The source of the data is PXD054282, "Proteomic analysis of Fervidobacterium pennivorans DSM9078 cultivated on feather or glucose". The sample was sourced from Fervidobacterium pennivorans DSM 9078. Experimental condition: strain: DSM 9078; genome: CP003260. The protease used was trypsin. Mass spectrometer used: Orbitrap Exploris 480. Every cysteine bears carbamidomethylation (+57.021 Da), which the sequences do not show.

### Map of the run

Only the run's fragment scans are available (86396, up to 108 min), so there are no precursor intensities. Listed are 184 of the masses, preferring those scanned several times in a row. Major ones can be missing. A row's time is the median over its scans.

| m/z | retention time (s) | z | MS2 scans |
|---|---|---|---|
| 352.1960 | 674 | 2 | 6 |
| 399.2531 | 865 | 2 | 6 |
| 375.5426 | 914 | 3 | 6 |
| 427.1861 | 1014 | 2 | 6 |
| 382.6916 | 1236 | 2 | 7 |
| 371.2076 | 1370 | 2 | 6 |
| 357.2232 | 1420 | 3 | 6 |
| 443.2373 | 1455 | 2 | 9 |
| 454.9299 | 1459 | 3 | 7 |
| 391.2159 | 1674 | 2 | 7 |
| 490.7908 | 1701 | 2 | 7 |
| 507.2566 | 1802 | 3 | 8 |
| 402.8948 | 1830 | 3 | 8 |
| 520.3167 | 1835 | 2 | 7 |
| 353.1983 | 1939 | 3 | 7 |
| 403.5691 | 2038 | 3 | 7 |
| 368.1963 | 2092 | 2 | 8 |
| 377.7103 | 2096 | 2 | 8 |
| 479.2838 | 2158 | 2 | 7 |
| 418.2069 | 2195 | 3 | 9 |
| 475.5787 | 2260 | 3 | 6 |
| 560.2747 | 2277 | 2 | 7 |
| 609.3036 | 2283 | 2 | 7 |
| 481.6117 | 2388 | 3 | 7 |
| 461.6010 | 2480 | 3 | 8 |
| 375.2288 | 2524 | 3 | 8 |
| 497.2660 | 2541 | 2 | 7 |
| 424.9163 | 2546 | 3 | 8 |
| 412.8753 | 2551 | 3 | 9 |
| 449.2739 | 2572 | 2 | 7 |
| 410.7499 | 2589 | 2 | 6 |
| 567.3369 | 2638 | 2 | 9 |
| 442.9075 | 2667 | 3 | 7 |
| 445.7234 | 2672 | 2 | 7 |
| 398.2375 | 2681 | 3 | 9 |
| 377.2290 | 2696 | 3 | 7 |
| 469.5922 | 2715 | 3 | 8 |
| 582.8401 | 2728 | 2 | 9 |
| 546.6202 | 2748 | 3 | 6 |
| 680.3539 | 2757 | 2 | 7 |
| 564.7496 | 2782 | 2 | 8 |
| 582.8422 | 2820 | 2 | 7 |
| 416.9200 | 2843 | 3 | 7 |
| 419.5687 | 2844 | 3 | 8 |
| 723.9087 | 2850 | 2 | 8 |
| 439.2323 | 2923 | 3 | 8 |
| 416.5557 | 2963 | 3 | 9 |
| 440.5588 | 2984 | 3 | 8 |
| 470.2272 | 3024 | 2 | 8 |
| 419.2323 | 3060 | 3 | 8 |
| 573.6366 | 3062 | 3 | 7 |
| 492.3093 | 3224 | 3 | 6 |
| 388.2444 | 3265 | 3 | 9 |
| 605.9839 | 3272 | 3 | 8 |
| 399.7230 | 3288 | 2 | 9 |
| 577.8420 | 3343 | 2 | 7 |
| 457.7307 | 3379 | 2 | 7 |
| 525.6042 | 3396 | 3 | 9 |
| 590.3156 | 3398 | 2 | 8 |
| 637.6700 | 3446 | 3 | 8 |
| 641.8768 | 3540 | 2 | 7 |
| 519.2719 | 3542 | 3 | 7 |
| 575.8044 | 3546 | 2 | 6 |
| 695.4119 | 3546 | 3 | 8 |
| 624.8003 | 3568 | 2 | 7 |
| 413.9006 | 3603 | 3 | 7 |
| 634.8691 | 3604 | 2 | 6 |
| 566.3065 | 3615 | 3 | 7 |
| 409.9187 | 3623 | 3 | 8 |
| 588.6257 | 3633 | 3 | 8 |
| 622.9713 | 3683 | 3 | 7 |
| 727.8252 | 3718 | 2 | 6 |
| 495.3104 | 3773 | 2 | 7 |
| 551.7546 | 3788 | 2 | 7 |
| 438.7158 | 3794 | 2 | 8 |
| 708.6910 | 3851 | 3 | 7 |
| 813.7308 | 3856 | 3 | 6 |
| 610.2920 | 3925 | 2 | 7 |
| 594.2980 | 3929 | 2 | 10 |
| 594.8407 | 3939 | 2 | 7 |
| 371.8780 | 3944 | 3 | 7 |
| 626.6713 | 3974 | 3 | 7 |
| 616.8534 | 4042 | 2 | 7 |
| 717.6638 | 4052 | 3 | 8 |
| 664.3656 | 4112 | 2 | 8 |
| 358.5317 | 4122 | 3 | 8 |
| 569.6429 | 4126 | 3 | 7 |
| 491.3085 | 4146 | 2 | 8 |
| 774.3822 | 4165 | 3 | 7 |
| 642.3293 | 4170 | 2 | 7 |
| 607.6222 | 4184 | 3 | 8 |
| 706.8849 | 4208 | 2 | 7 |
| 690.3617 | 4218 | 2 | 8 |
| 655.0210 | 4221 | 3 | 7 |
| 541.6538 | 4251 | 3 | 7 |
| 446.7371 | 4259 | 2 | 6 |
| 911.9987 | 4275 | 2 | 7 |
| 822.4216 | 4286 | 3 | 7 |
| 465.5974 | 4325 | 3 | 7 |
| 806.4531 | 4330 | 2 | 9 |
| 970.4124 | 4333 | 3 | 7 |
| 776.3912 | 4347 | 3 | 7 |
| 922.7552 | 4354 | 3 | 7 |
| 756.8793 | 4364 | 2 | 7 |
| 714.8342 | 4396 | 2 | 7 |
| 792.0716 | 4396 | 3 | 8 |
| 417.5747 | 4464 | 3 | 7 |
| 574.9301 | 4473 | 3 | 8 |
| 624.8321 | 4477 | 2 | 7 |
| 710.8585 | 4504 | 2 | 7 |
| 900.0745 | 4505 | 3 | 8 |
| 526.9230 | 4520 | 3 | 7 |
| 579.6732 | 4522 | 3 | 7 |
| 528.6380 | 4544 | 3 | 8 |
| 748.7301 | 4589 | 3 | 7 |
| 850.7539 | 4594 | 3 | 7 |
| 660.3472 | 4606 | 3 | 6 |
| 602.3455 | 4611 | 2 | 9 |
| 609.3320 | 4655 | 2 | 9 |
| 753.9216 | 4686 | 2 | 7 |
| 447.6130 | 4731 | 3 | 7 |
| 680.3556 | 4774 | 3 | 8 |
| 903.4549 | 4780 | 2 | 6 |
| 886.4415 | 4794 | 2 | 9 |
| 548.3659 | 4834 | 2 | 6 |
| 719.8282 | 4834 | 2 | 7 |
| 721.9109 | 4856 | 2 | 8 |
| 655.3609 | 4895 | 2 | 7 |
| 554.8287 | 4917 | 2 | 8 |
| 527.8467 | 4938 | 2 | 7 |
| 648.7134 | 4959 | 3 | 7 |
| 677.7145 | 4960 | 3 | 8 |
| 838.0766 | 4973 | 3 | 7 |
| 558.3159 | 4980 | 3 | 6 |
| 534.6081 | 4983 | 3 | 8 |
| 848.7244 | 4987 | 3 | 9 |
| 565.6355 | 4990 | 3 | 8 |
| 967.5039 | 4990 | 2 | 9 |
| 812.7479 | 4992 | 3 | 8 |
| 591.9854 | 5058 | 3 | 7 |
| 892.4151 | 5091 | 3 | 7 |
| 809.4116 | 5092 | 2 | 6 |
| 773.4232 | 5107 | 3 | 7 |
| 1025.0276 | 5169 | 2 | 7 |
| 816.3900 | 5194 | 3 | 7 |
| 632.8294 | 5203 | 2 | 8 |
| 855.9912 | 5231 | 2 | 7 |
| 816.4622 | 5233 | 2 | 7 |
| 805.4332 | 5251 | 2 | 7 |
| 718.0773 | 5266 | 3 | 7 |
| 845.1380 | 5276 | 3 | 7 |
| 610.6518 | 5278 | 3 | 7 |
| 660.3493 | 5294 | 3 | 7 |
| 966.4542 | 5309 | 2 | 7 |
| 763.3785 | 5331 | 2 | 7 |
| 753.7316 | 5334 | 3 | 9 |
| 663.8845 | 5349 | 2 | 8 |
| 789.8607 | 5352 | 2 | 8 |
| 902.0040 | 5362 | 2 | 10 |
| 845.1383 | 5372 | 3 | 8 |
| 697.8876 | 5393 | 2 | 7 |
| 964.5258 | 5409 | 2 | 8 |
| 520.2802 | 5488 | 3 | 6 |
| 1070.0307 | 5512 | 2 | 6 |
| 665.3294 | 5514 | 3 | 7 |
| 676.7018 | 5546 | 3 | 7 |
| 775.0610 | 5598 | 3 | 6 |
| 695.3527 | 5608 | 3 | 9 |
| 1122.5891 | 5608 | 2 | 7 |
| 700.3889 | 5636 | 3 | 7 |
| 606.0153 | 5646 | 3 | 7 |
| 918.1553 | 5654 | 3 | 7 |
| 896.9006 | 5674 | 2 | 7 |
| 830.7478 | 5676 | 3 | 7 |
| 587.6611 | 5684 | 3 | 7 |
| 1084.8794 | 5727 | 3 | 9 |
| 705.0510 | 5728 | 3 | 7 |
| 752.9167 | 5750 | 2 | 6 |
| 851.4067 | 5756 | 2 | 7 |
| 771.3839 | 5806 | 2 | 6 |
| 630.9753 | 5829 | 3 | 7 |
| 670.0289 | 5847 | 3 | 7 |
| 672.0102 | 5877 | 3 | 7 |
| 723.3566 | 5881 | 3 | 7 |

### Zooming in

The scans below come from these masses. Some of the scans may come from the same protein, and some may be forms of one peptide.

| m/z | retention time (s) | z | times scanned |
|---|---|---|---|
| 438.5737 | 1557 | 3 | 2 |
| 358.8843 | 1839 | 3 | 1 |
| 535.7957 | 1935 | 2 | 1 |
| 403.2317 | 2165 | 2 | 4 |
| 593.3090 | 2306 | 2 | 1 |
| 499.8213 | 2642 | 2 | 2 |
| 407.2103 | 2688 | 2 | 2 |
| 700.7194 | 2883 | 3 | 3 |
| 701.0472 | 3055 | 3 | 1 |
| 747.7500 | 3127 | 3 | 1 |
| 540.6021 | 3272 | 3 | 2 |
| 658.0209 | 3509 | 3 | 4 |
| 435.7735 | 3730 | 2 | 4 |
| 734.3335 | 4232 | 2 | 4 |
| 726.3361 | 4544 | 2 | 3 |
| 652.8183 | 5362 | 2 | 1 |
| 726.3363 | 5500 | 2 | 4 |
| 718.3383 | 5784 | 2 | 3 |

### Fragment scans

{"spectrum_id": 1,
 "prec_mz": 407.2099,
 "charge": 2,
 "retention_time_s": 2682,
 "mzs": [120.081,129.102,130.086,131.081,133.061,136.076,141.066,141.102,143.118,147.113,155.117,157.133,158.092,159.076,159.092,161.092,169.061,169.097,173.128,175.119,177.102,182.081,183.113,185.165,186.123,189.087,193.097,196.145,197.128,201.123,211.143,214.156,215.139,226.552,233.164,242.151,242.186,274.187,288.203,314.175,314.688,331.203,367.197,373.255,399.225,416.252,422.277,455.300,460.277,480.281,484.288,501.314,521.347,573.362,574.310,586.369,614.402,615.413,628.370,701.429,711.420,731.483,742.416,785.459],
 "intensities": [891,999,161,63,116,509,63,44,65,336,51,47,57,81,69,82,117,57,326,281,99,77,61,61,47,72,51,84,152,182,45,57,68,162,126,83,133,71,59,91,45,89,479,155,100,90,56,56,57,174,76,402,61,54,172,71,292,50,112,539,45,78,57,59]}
Candidate: EGFIKGY
Posterior probability: 70%
Alternative assignments: something unlisted (30%)
Marked peaks:
y1	182.081
y3	367.197
y4	480.281
y5²⁺	314.175
b2-H2O	169.061
a2	159.076
immonium F	120.081
immonium Y	136.076

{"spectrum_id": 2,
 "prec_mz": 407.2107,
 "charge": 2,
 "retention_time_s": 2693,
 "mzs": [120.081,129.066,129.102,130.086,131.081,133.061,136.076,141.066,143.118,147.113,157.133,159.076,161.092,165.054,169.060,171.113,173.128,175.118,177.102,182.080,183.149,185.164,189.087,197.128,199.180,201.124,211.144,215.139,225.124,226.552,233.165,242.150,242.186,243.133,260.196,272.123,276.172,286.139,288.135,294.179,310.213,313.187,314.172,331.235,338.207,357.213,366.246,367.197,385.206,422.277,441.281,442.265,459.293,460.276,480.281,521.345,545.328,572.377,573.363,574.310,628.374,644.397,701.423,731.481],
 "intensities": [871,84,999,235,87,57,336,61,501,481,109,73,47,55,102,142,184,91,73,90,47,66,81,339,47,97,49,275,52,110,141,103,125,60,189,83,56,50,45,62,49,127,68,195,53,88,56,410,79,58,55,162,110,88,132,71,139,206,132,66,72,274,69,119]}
Candidate: EGFIKGY
Posterior probability: 35%
Alternative assignments: something unlisted (65%)
Marked peaks:
y1	182.080
y3	367.197
y4	480.281
b2-H2O	169.060
a2	159.076
immonium F	120.081
immonium Y	136.076

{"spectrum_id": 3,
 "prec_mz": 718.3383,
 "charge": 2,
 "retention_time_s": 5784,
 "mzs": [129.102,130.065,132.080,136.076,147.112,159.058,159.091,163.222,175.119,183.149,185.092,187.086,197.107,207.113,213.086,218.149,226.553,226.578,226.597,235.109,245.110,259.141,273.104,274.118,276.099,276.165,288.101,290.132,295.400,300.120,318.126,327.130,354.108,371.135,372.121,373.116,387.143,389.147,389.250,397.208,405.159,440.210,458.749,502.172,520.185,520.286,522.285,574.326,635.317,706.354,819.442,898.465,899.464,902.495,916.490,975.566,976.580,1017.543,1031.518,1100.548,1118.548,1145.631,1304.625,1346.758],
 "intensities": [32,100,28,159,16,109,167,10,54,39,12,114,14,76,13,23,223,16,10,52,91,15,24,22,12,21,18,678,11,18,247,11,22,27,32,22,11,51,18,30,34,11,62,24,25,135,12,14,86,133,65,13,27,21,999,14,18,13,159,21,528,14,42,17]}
Candidate: MWSDPIADMLTR
Posterior probability: 99%
Marked peaks:
y1	175.119
y2	276.165
y3	389.250
y4	520.286
y5	635.317
y6	706.354
y7	819.442
y8	916.490
y8²⁺	458.749
y9	1031.518
y10	1118.548
y11	1304.625
b2	318.126
b3	405.159
b4	520.185
y2-NH3	259.141
y8-NH3	899.464
y10-H2O	1100.548
b4-H2O	502.172
a2	290.132
internal DP-CO	185.092
internal DP	213.086
internal WS	274.118
internal SDP	300.120
internal WSD-H2O	371.135
internal WSD	389.147
internal DPIA	397.208
immonium W	159.091

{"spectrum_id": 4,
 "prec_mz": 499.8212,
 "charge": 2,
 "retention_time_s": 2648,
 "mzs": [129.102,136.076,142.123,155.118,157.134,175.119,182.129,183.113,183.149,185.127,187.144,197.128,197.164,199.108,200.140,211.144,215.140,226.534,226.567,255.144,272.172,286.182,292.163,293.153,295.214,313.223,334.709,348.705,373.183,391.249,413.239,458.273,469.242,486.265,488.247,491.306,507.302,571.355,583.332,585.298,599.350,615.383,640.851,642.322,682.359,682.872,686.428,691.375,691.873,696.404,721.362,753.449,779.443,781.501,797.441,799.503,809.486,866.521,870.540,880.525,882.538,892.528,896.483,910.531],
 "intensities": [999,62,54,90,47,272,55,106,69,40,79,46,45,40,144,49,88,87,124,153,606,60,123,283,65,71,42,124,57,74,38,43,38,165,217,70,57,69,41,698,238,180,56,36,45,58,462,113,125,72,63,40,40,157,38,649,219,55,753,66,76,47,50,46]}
Candidate: KAIADILVR
Posterior probability: 99%
Marked peaks:
y1	175.119
y5	615.383
y7	799.503
y8	870.540
b2	200.140
b3	313.223
y6-H2O²⁺	334.709
y7-H2O	781.501
y7-H2O²⁺	391.249
b2-H2O	182.129
b2-NH3	183.113
b3-H2O	295.214
precursor-NH3²⁺	491.306
internal IADI	413.239
Probably co-isolated: ITDRIPLTPSEPR (3+), giving b2 215.140, y2 272.172, b4 486.265, y4 488.247, y5 585.298, b5 599.350, b6 696.404, b7 809.486, y8 896.483, b8 910.531

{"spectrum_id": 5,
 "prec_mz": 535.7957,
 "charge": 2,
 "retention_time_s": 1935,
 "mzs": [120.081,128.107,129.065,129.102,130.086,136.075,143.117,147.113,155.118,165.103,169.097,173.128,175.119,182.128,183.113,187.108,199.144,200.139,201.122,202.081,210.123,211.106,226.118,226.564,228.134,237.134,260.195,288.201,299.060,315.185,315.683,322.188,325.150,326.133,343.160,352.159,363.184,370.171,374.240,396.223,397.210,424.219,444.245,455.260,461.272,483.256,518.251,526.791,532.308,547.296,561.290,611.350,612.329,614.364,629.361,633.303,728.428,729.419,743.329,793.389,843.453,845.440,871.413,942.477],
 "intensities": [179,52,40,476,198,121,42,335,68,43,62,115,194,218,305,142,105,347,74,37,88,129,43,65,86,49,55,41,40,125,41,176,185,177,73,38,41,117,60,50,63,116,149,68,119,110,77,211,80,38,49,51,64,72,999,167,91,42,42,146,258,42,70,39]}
Candidate: QVDVPASNLK
Posterior probability: 99%
Marked peaks:
y1	147.113
y2	260.195
y3	374.240
y4	461.272
y5	532.308
y6	629.361
y6²⁺	315.185
y7	728.428
y8	843.453
b2	228.134
b3	343.160
y1-H2O	129.102
y1-NH3	130.086
y4-NH3	444.245
y6-H2O	611.350
y6-NH3	612.329
b2-H2O	210.123
b2-NH3	211.106
b3-H2O	325.150
b3-NH3	326.133
b4-H2O	424.219
b8-H2O	793.389
a2	200.139
precursor-H2O²⁺	526.791
internal PA	169.097
internal SN	202.081
internal PASN	370.171
internal PASNL	483.256

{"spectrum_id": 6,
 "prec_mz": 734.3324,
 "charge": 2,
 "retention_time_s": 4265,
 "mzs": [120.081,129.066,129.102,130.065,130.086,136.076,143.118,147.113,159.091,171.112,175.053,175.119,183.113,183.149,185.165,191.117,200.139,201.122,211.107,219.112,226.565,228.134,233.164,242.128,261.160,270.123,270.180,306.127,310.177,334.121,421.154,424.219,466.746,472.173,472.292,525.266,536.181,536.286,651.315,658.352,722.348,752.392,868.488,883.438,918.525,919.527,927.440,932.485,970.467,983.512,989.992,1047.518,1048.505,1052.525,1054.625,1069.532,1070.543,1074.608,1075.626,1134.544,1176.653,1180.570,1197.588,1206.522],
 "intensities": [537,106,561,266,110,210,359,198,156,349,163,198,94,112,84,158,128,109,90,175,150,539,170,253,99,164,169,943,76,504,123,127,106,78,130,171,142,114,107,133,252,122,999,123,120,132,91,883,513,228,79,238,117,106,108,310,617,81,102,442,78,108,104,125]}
Candidate: M[Oxidation]WSDPIADM[Oxidation]LTR
Posterior probability: 99%
Marked peaks:
y1	175.119
y4	536.286
y5	651.315
y6	722.348
y8	932.485
y8²⁺	466.746
y9	1047.518
y10	1134.544
b2	334.121
b3	421.154
b4	536.181
y6-CH4SO	658.352
y8-CH4SO	868.488
y9-CH4SO	983.512
y10-CH4SO	1070.543
b2-CH4SO	270.123
a2	306.127
immonium W	159.091
Probably co-isolated: GIVQVSMNLTNYK (2+), giving y1 147.113, b2 171.112, b3 270.180, y2 310.177, y3 424.219, y4 525.266, y6 752.392, y7 883.438, y8 970.467, y9 1069.532, y10 1197.588

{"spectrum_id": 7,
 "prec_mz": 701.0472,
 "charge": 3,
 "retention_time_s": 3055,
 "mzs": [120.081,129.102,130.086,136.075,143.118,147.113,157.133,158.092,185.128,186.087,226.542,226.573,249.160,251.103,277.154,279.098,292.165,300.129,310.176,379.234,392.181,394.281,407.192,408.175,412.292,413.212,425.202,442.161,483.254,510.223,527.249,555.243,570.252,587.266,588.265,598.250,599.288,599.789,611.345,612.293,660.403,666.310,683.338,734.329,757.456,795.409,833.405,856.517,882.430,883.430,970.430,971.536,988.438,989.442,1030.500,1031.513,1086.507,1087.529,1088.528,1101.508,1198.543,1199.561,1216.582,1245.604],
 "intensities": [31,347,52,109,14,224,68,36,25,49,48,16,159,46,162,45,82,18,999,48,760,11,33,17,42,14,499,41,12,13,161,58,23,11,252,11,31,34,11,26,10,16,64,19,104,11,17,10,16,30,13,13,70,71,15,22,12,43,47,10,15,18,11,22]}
Candidate: NANLVFKDQ[Deamidated]VDVPASNLKK
Posterior probability: 85%
Alternative assignments: something unlisted (15%)
Marked peaks:
y1	147.113
y6	660.403
y7	757.456
y7²⁺	379.234
y8	856.517
b2	186.087
b3	300.129
b4	413.212
b9	1031.513
b11	1245.604
y1-H2O	129.102
y1-NH3	130.086
a2	158.092
immonium F	120.081

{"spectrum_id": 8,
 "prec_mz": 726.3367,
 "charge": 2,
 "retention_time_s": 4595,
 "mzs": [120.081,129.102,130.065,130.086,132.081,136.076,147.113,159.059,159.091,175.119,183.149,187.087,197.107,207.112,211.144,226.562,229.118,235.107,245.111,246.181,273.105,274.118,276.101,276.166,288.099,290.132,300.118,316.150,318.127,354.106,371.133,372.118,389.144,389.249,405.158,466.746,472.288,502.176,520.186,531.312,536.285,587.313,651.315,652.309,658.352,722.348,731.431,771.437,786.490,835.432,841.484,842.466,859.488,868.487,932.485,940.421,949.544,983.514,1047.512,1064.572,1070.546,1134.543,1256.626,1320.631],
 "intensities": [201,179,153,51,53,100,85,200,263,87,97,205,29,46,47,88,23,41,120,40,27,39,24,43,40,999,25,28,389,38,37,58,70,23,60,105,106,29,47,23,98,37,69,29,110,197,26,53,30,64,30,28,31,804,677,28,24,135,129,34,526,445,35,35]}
Relative to scan 6, the neutral mass is about 15.99 Da lighter. Shared peaks include scan 6's y1, y4, y5, y6, y8, y8²⁺, y9 and y10. Shifted by that mass: scan 6's b2 to 318.127, b3 to 405.158, b4 to 520.186.
Candidate: MWSDPIADM[Oxidation]LTR
Posterior probability: 99%
Marked peaks:
y1	175.119
y2	276.166
y3	389.249
y4	536.285
y5	651.315
y6	722.348
y7	835.432
y8	932.485
y8²⁺	466.746
y9	1047.512
y10	1134.543
y11	1320.631
b2	318.127
b3	405.158
b4	520.186
y4-CH4SO	472.288
y5-CH4SO	587.313
y6-CH4SO	658.352
y7-CH4SO	771.437
y8-CH4SO	868.487
y9-CH4SO	983.514
y10-CH4SO	1070.546
y11-CH4SO	1256.626
b2-H2O	300.118
b4-H2O	502.176
a2	290.132
internal PI-CO	183.149
internal PI	211.144
internal WS	274.118
internal WSD-H2O	371.133
internal WSD	389.144
immonium W	159.091

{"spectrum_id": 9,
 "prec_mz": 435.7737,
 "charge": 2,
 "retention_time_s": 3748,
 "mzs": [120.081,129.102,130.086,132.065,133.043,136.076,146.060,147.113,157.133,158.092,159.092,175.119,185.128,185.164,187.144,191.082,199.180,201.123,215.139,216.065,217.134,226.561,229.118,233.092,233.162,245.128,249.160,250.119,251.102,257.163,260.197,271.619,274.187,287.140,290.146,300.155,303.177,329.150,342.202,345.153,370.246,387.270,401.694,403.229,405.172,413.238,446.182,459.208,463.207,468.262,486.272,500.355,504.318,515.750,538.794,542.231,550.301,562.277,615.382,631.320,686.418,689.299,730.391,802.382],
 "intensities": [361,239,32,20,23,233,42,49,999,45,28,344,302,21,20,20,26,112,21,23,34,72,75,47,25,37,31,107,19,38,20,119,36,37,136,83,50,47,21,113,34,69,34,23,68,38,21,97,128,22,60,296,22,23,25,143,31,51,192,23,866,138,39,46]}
Relative to scan 4, this peptide measures about 128.09 Da lighter. Recurring here: scan 4's y1 and y5. Shifted by that mass: that scan's b3 to 185.128 (b2 here).
Candidate: AIADILVR
Posterior probability: 99%
Marked peaks:
y1	175.119
y2	274.187
y3	387.270
y4	500.355
y5	615.382
y6	686.418
b2	185.128
y1-NH3	158.092
y2-NH3	257.163
y3-NH3	370.246
a2	157.133
internal DI-CO	201.123
internal DI	229.118
internal IAD	300.155
internal DIL	342.202
internal IADI	413.238
Probably co-isolated: NYIDLFHDDR (3+), giving y2 290.146, y3 405.172, y4 542.231, y5 689.299, y6 802.382

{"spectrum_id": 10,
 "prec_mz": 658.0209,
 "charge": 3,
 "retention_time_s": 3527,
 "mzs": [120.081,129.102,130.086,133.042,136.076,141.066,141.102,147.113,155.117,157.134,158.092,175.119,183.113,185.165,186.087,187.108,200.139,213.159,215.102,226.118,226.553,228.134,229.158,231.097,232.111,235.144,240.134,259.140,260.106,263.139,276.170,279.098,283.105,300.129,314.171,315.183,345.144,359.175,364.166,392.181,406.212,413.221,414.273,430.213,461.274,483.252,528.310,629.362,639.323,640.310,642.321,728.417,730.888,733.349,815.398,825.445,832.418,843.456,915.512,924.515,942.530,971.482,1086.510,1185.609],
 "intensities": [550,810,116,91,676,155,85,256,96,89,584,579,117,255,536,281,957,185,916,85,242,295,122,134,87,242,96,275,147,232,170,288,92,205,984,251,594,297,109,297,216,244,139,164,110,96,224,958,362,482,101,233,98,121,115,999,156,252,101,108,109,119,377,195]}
Against scan 5, the neutral mass is about 901.46 Da heavier. Recurring here: that scan's y1, y4, y6, y6²⁺ and y8.
Candidate: NANLVFKDQVDVPASNLK
Posterior probability: 99%
Marked peaks:
y1	147.113
y4	461.274
y6	629.362
y6²⁺	315.183
y8	843.456
y9	942.530
y11	1185.609
y13²⁺	730.888
b2	186.087
b3	300.129
y1-H2O	129.102
y1-NH3	130.086
y8-H2O	825.445
y9-H2O	924.515
b3-NH3	283.105
b6-NH3	642.321
a2	158.092
internal VDV	314.171
internal PASNL	483.252
immonium F	120.081

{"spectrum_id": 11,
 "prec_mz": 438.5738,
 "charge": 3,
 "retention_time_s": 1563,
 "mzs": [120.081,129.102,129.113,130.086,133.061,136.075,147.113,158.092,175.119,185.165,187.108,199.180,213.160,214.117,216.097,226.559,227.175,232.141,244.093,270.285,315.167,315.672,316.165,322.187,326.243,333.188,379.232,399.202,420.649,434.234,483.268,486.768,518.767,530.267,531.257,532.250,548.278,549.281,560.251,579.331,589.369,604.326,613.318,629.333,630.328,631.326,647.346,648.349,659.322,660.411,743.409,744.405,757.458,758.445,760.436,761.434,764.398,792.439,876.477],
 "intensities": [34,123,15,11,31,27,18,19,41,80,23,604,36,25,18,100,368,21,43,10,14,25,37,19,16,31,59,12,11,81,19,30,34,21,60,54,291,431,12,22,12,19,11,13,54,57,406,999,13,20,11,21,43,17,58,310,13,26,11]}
Compared with scan 7, this peptide measures about 787.42 Da lighter. Recurring here: that scan's y1, y6, y7 and y7²⁺. Shifted by that mass: that scan's b9 to 244.093 (b2 here).
Candidate: DQVDVPASNLKK
Posterior probability: 90%
Marked peaks:
y1	147.113
y5	589.369
y6	660.411
y7	757.458
y7²⁺	379.232
b2	244.093
y1-H2O	129.102
y1-NH3	130.086
a2	216.097
a3	315.167

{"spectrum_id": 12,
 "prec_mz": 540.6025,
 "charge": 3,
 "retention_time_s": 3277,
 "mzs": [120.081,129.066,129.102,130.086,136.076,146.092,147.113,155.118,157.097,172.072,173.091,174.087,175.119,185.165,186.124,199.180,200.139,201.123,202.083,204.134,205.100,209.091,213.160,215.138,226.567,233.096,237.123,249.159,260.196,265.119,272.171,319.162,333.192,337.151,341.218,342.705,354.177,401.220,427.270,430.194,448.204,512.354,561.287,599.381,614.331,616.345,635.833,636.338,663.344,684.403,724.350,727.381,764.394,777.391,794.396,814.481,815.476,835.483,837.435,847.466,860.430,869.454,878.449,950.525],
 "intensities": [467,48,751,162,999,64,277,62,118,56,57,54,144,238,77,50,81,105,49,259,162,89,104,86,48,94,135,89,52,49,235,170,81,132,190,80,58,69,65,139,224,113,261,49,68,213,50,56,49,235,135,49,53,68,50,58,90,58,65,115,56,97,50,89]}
Candidate: EGFIKGYTYIEDGK
Posterior probability: 90%
Marked peaks:
y1	147.113
y2	204.134
y3	319.162
y4	448.204
y5	561.287
y6	724.350
y1-H2O	129.102
y1-NH3	130.086
y2-H2O	186.124
y4-H2O	430.194
b6-H2O	614.331
b7-H2O	777.391
immonium F	120.081
immonium Y	136.076

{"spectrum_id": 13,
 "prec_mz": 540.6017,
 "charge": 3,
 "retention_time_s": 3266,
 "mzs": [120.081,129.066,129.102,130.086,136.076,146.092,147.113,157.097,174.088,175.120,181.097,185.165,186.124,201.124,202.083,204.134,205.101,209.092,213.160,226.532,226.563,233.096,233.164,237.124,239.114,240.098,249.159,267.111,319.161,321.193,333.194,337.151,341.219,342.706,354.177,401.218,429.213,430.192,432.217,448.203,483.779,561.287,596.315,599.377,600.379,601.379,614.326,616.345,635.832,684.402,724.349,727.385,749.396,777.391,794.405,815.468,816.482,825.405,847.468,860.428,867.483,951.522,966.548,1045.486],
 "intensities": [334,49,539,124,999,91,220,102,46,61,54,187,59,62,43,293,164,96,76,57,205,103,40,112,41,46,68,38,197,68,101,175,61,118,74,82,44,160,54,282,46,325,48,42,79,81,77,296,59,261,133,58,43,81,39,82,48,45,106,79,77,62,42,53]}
Same precursor as scan 12 and at about the same time. Recurring here: scan 12's y1, y2, y3, y4, y5 and y6.
Candidate: EGFIKGYTYIEDGK
Posterior probability: 99%
Marked peaks:
y1	147.113
y2	204.134
y3	319.161
y4	448.203
y5	561.287
y6	724.349
y7	825.405
y9	1045.486
y1-H2O	129.102
y1-NH3	130.086
y2-H2O	186.124
y4-H2O	430.192
b4-H2O	429.213
b6-H2O	614.326
b7-H2O	777.391
immonium F	120.081
immonium Y	136.076

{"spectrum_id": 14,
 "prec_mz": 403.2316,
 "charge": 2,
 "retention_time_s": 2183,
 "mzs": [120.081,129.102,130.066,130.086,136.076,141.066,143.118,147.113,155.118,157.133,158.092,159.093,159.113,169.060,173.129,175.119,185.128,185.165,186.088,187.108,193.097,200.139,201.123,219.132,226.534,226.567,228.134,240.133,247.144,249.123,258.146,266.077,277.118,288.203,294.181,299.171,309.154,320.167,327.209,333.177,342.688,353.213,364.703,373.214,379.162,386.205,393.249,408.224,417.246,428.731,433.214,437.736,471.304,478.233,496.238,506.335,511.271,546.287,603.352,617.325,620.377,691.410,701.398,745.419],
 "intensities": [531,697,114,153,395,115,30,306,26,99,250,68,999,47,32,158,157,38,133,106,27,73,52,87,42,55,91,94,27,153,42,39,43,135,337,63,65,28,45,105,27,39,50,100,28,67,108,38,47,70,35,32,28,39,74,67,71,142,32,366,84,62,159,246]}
Candidate: NANLVFK
Posterior probability: 99%
Marked peaks:
y1	147.113
y2	294.181
y3	393.249
y4	506.335
y5	620.377
y6	691.410
b2	186.088
y1-H2O	129.102
y1-NH3	130.086
y5-NH3	603.352
b2-NH3	169.060
a2	158.092
internal ANL	299.171
immonium F	120.081
a2 iso1	159.093

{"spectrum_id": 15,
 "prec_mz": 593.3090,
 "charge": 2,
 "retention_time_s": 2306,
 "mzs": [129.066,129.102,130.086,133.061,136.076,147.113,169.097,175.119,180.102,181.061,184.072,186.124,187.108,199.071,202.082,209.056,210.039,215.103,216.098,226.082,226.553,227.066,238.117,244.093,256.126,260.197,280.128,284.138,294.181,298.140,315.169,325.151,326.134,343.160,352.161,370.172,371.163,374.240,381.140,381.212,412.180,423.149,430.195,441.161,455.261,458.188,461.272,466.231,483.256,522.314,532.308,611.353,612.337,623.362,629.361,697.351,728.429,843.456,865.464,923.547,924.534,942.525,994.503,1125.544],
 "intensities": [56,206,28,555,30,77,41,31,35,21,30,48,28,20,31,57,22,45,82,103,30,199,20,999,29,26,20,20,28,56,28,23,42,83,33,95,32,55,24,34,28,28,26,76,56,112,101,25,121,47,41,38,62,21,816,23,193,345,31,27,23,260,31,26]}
Compared with scan 5, this peptide measures about 115.03 Da heavier. Recurring here: scan 5's y1, y2, y3, y4, y5, y6, y7 and y8. Moved by the same mass: scan 5's b2 to 343.160 (b3 here), b3 to 458.188 (b4 here).
Candidate: DQVDVPASNLK
Posterior probability: 99%
Marked peaks:
y1	147.113
y2	260.197
y3	374.240
y4	461.272
y5	532.308
y6	629.361
y7	728.429
y8	843.456
y9	942.525
b2	244.093
b3	343.160
b4	458.188
y1-H2O	129.102
y1-NH3	130.086
y6-H2O	611.353
y6-NH3	612.337
b2-H2O	226.082
b2-NH3	227.066
b3-H2O	325.151
b3-NH3	326.134
b4-NH3	441.161
a2	216.098
a3	315.169
a4	430.195
internal PA	169.097
internal SN-H2O	184.072
internal VD-CO	187.108
internal SN	202.082
internal VD	215.103
internal PASN	370.172
internal PASNL	483.256
Probably co-isolated: GKVSPWMEGGQTPLHR (3+), giving y1 175.119, b2 186.124, y4 522.314, y5 623.362, y8 865.464, y9 994.503, y10 1125.544

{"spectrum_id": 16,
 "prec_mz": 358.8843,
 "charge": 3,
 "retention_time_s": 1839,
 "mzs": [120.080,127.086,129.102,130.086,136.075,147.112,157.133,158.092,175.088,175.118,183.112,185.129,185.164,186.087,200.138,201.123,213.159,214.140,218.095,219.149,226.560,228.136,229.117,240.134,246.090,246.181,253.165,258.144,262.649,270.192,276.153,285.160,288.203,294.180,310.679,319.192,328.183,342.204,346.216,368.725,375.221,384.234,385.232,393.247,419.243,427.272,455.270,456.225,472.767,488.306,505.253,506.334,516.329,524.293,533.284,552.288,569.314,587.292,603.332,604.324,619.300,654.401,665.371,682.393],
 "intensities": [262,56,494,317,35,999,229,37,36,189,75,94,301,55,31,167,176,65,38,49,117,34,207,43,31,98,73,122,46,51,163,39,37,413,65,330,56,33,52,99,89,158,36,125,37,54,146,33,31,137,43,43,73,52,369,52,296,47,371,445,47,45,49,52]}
Relative to scan 14, this peptide measures about 269.18 Da heavier. Shared peaks include scan 14's y1, y2, y3 and y4. Moved by the same mass: scan 14's b2 to 455.270 (b4 here).
Candidate: IRNANLVFK
Posterior probability: 99%
Marked peaks:
y1	147.112
y2	294.180
y3	393.247
y4	506.334
b2	270.192
b3	384.234
b4	455.270
b4²⁺	228.136
b5	569.314
b5²⁺	285.160
b6	682.393
y1-H2O	129.102
y1-NH3	130.086
y8-NH3²⁺	472.767
b2-NH3	253.165
b2-NH3²⁺	127.086
b5-NH3	552.288
b5-H2O²⁺	276.153
b6-NH3	665.371
a6	654.401
immonium F	120.080

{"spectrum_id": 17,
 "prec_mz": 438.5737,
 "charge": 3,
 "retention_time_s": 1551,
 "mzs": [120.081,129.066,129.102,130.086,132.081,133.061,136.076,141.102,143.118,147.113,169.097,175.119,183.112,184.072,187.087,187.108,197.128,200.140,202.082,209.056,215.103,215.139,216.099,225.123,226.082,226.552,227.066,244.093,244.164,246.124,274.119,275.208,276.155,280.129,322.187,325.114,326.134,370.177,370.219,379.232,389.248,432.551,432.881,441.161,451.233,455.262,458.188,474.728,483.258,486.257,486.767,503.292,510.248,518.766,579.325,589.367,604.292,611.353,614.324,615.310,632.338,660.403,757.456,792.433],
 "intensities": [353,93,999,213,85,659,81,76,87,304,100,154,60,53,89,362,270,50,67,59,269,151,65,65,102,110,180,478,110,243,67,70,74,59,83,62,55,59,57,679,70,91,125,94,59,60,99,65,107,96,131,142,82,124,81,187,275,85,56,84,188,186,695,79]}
The same precursor as scan 11 and at about the same time. Shared peaks include scan 11's b2, y1, y5, y6, y7 and y7²⁺.
Candidate: DQVDVPASNLKK
Posterior probability: 99%
Marked peaks:
y1	147.113
y2	275.208
y5	589.367
y6	660.403
y7	757.456
y7²⁺	379.232
b2	244.093
b4	458.188
y1-H2O	129.102
y1-NH3	130.086
b2-H2O	226.082
b2-NH3	227.066
b3-NH3	326.134
b4-NH3	441.161
a2	216.099
internal PASNL	483.258
internal PASNLK	611.353

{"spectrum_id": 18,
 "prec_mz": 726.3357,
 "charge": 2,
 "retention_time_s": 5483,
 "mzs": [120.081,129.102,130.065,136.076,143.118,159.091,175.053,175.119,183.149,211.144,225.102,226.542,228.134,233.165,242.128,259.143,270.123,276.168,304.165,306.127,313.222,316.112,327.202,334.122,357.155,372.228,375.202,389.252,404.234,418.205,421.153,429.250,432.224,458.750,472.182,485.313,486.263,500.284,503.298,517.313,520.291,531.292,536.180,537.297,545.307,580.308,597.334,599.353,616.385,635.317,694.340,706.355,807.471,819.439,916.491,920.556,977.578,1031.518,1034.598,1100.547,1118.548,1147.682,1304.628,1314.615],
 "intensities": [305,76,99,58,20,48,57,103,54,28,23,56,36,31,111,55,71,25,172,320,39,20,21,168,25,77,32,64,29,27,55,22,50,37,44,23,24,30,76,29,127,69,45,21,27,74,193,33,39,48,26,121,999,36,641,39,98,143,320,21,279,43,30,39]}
The same precursor as scan 8, but 15 min later. A modification may sit on another residue here, which would move the fragments between the two sites. Recurring here: scan 8's y1, y2 and y3.
Candidate: M[Oxidation]WSDPIADMLTR
Posterior probability: 99%
Marked peaks:
y1	175.119
y2	276.168
y3	389.252
y4	520.291
y5	635.317
y6	706.355
y7	819.439
y8	916.491
y8²⁺	458.750
y9	1031.518
y10	1118.548
y11	1304.628
b2	334.122
b3	421.153
b4	536.180
y2-NH3	259.143
y3-NH3	372.228
y10-H2O	1100.547
b2-CH4SO	270.123
b2-H2O	316.112
b3-CH4SO	357.155
b4-CH4SO	472.182
a2	306.127
precursor-CH4SO²⁺	694.340
internal PI-CO	183.149
internal PI	211.144
immonium W	159.091
Probably co-isolated: VGFIGGIPIPPVER (2+), giving b3 304.165, y4 500.284, b6 531.292, y5 597.334, y7 807.471, y8 920.556, y9 977.578, y10 1034.598, b12 1147.682

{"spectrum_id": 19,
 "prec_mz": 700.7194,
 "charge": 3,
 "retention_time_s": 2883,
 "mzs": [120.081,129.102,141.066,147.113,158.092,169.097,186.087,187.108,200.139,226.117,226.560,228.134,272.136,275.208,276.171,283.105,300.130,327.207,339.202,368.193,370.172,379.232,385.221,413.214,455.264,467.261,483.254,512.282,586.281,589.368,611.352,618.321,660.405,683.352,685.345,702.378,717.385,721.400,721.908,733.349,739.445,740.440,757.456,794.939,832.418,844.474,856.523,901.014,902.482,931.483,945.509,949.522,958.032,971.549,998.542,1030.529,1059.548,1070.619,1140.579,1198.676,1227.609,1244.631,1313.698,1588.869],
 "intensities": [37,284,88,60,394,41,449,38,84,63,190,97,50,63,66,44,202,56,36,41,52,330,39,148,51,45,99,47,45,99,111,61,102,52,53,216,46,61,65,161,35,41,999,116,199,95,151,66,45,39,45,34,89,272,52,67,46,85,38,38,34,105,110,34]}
Against scan 7, this peptide measures about 0.98 Da lighter. Recurring here: that scan's b2, b3, b4, y1, y6, y7, y7²⁺ and y8. Shifted by that mass: that scan's b9 to 1030.529, b11 to 1244.631.
Candidate: NANLVFKDQVDVPASNLKK
Posterior probability: 99%
Marked peaks:
y1	147.113
y2	275.208
y5	589.368
y6	660.405
y7	757.456
y7²⁺	379.232
y8	856.523
y9	971.549
y10	1070.619
y11	1198.676
y12	1313.698
y13²⁺	721.400
y14	1588.869
y14²⁺	794.939
y15²⁺	844.474
y16²⁺	901.014
y17²⁺	958.032
b2	186.087
b3	300.130
b4	413.214
b5	512.282
b8	902.482
b9	1030.529
b11	1244.631
y1-H2O	129.102
y7-H2O	739.445
y17-NH3²⁺	949.522
b3-NH3	283.105
b7-H2O²⁺	385.221
b11-NH3	1227.609
a2	158.092
a3	272.136
internal PA	169.097
internal NL-CO	200.139
internal NL	228.134
internal FK	276.171
internal PASN	370.172
internal PASNL	483.254
internal PASNLK	611.352
immonium F	120.081
y13²⁺ iso1	721.908

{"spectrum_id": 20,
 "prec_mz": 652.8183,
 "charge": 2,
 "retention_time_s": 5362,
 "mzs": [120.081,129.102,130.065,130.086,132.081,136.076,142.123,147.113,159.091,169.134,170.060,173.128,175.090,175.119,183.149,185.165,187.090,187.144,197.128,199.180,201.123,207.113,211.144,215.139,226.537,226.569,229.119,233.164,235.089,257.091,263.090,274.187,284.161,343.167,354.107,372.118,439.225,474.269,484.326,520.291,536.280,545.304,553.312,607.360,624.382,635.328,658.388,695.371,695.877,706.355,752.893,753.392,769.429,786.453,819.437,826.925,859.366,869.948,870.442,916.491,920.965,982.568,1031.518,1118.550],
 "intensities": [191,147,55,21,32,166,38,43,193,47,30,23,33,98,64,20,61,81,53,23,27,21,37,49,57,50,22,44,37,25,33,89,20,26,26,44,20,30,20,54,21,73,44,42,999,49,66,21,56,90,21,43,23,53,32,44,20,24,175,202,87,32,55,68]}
Relative to scan 3, the neutral mass is about 131.04 Da lighter. The peaks in common include scan 3's y1, y4, y6, y7, y8, y9 and y10.
Candidate: WSDPIADMLTR
Posterior probability: 99%
Marked peaks:
y1	175.119
y4	520.291
y6	706.355
y7	819.437
y8	916.491
y9	1031.518
y10	1118.550
immonium W	159.091

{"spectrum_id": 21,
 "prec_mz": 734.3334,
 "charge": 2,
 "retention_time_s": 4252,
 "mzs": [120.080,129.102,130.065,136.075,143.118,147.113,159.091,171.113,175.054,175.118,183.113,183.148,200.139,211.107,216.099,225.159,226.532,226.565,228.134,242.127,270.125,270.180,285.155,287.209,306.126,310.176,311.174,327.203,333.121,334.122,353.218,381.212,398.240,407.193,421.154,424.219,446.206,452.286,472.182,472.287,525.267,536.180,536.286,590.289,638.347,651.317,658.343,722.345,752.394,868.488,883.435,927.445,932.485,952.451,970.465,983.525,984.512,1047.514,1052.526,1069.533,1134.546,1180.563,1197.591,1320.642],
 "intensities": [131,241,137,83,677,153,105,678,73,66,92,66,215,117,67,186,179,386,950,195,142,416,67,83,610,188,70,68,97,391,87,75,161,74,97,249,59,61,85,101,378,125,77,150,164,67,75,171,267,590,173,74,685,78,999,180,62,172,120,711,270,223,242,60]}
The same precursor as scan 6 and at about the same time. Shared peaks include scan 6's b4, y1, y4, y5, y6, y8, y9 and y10.
Candidate: M[Oxidation]WSDPIADM[Oxidation]LTR
Posterior probability: 99%
Marked peaks:
y1	175.118
y4	536.286
y5	651.317
y6	722.345
y8	932.485
y9	1047.514
y10	1134.546
b2	334.122
b3	421.154
b4	536.180
y4-CH4SO	472.287
y8-CH4SO	868.488
b2-CH4SO	270.125
b4-CH4SO	472.182
a2	306.126
immonium W	159.091
Probably co-isolated: GIVQVSMNLTNYK (2+), giving y1 147.113, b2 171.113, b3 270.180, y2 310.176, b4 398.240, y3 424.219, y4 525.267, y5 638.347, y6 752.394, y7 883.435, y8 970.465, y9 1069.533, y10 1197.591

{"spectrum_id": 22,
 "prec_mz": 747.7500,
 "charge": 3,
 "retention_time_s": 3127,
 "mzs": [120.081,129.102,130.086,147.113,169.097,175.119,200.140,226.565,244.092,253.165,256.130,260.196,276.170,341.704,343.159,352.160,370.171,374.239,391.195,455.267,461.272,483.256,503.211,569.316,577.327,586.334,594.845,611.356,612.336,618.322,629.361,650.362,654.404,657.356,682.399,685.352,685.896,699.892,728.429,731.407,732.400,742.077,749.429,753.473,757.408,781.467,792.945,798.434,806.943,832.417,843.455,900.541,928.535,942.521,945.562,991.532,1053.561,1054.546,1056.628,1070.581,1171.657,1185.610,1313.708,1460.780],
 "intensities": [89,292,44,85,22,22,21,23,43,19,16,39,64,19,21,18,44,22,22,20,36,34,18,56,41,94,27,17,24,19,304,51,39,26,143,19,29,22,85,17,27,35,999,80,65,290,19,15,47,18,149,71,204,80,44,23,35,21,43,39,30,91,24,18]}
Against scan 10, this peptide measures about 269.19 Da heavier. Recurring here: scan 10's y1, y4, y6, y8, y9 and y11. Moved by the same mass: scan 10's b3 to 569.316 (b5 here).
Candidate: IRNANLVFKDQVDVPASNLK
Posterior probability: 99%
Marked peaks:
y1	147.113
y2	260.196
y3	374.239
y4	461.272
y6	629.361
y7	728.429
y8	843.455
y9	942.521
y10	1070.581
y11	1185.610
y12	1313.708
y12²⁺	657.356
y13	1460.780
b5	569.316
b6	682.399
b6²⁺	341.704
b7	781.467
b8	928.535
b9	1056.628
b10	1171.657
b10²⁺	586.334
b11²⁺	650.362
b12²⁺	699.892
b13²⁺	757.408
b14²⁺	806.943
b18²⁺	991.532
y1-H2O	129.102
y1-NH3	130.086
y6-H2O	611.356
y6-NH3	612.336
y10-NH3	1053.561
b2-NH3	253.165
b10-H2O²⁺	577.327
b14-NH3²⁺	798.434
a6	654.404
a7	753.473
a8	900.541
precursor-NH3³⁺	742.077
internal PA	169.097
internal DQ	244.092
internal PAS	256.130
internal FK	276.170
internal DQV	343.159
internal PASN	370.171
internal FKD	391.195
internal PASNL	483.256
immonium F	120.081

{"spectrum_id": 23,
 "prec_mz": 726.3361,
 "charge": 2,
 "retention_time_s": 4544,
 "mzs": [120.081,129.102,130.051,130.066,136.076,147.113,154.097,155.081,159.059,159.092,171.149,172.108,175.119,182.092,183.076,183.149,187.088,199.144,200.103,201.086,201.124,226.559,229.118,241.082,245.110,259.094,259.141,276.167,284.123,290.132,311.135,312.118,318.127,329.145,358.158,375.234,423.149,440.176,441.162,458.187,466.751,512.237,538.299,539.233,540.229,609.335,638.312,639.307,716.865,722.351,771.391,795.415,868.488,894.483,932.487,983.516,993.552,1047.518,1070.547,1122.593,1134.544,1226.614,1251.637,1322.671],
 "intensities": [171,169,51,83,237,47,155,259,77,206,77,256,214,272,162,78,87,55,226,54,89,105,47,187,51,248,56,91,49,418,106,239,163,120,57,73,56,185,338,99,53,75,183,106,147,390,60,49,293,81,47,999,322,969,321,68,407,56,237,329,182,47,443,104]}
The same precursor as scan 8. The peaks in common include scan 8's b2, y1, y2, y6, y8, y8²⁺, y9 and y10.
Candidate: MWSDPIADM[Oxidation]LTR
Posterior probability: 99%
Marked peaks:
y1	175.119
y2	276.167
y6	722.351
y8	932.487
y8²⁺	466.751
y9	1047.518
y10	1134.544
b2	318.127
y2-NH3	259.141
y8-CH4SO	868.488
y9-CH4SO	983.516
y10-CH4SO	1070.547
a2	290.132
immonium W	159.092
Probably co-isolated: QAEEVVWAYVTR (2+), giving b2 200.103, b3 329.145, y3 375.234, b4 458.187, y4 538.299, y5 609.335, y6 795.415, y7 894.483, y8 993.552, y9 1122.593, y10 1251.637, y11 1322.671

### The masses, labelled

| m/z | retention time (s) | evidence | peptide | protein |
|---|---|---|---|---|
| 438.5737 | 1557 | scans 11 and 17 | DQVDVPASNLKK | rpsH |
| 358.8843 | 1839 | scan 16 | IRNANLVFK | rpsH |
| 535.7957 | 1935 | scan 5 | QVDVPASNLK | rpsH |
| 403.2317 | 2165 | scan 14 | NANLVFK | rpsH |
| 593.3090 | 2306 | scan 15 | DQVDVPASNLK | rpsH |
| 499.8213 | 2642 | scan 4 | KAIADILVR | rpsH |
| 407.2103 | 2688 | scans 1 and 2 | EGFIKGY (uncertain) | rpsH, if the peptide is right |
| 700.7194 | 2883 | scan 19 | NANLVFKDQVDVPASNLKK | rpsH |
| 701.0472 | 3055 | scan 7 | NANLVFKDQ[Deamidated]VDVPASNLKK | rpsH |
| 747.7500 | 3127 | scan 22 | IRNANLVFKDQVDVPASNLK | rpsH |
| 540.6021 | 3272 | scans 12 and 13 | EGFIKGYTYIEDGK | rpsH |
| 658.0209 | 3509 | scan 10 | NANLVFKDQVDVPASNLK | rpsH |
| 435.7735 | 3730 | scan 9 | AIADILVR | rpsH |
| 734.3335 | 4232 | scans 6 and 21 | M[Oxidation]WSDPIADM[Oxidation]LTR | rpsH |
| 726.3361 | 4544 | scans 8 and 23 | MWSDPIADM[Oxidation]LTR | rpsH |
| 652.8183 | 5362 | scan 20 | WSDPIADMLTR | rpsH |
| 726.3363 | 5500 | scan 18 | M[Oxidation]WSDPIADMLTR | rpsH |
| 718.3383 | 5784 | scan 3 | MWSDPIADMLTR | rpsH |

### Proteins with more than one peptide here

- Scans 3, 4, 5, 6, 7, 8, 9, 10, 11, 12, 13, 14, 15, 16, 17, 18, 19, 20, 21, 22 and 23: 13 peptides of Small ribosomal subunit protein uS8 (rpsH, H9UD83). These scans cover residues 1-55 of its 134 residues. Scans 1 and 2 may belong here too.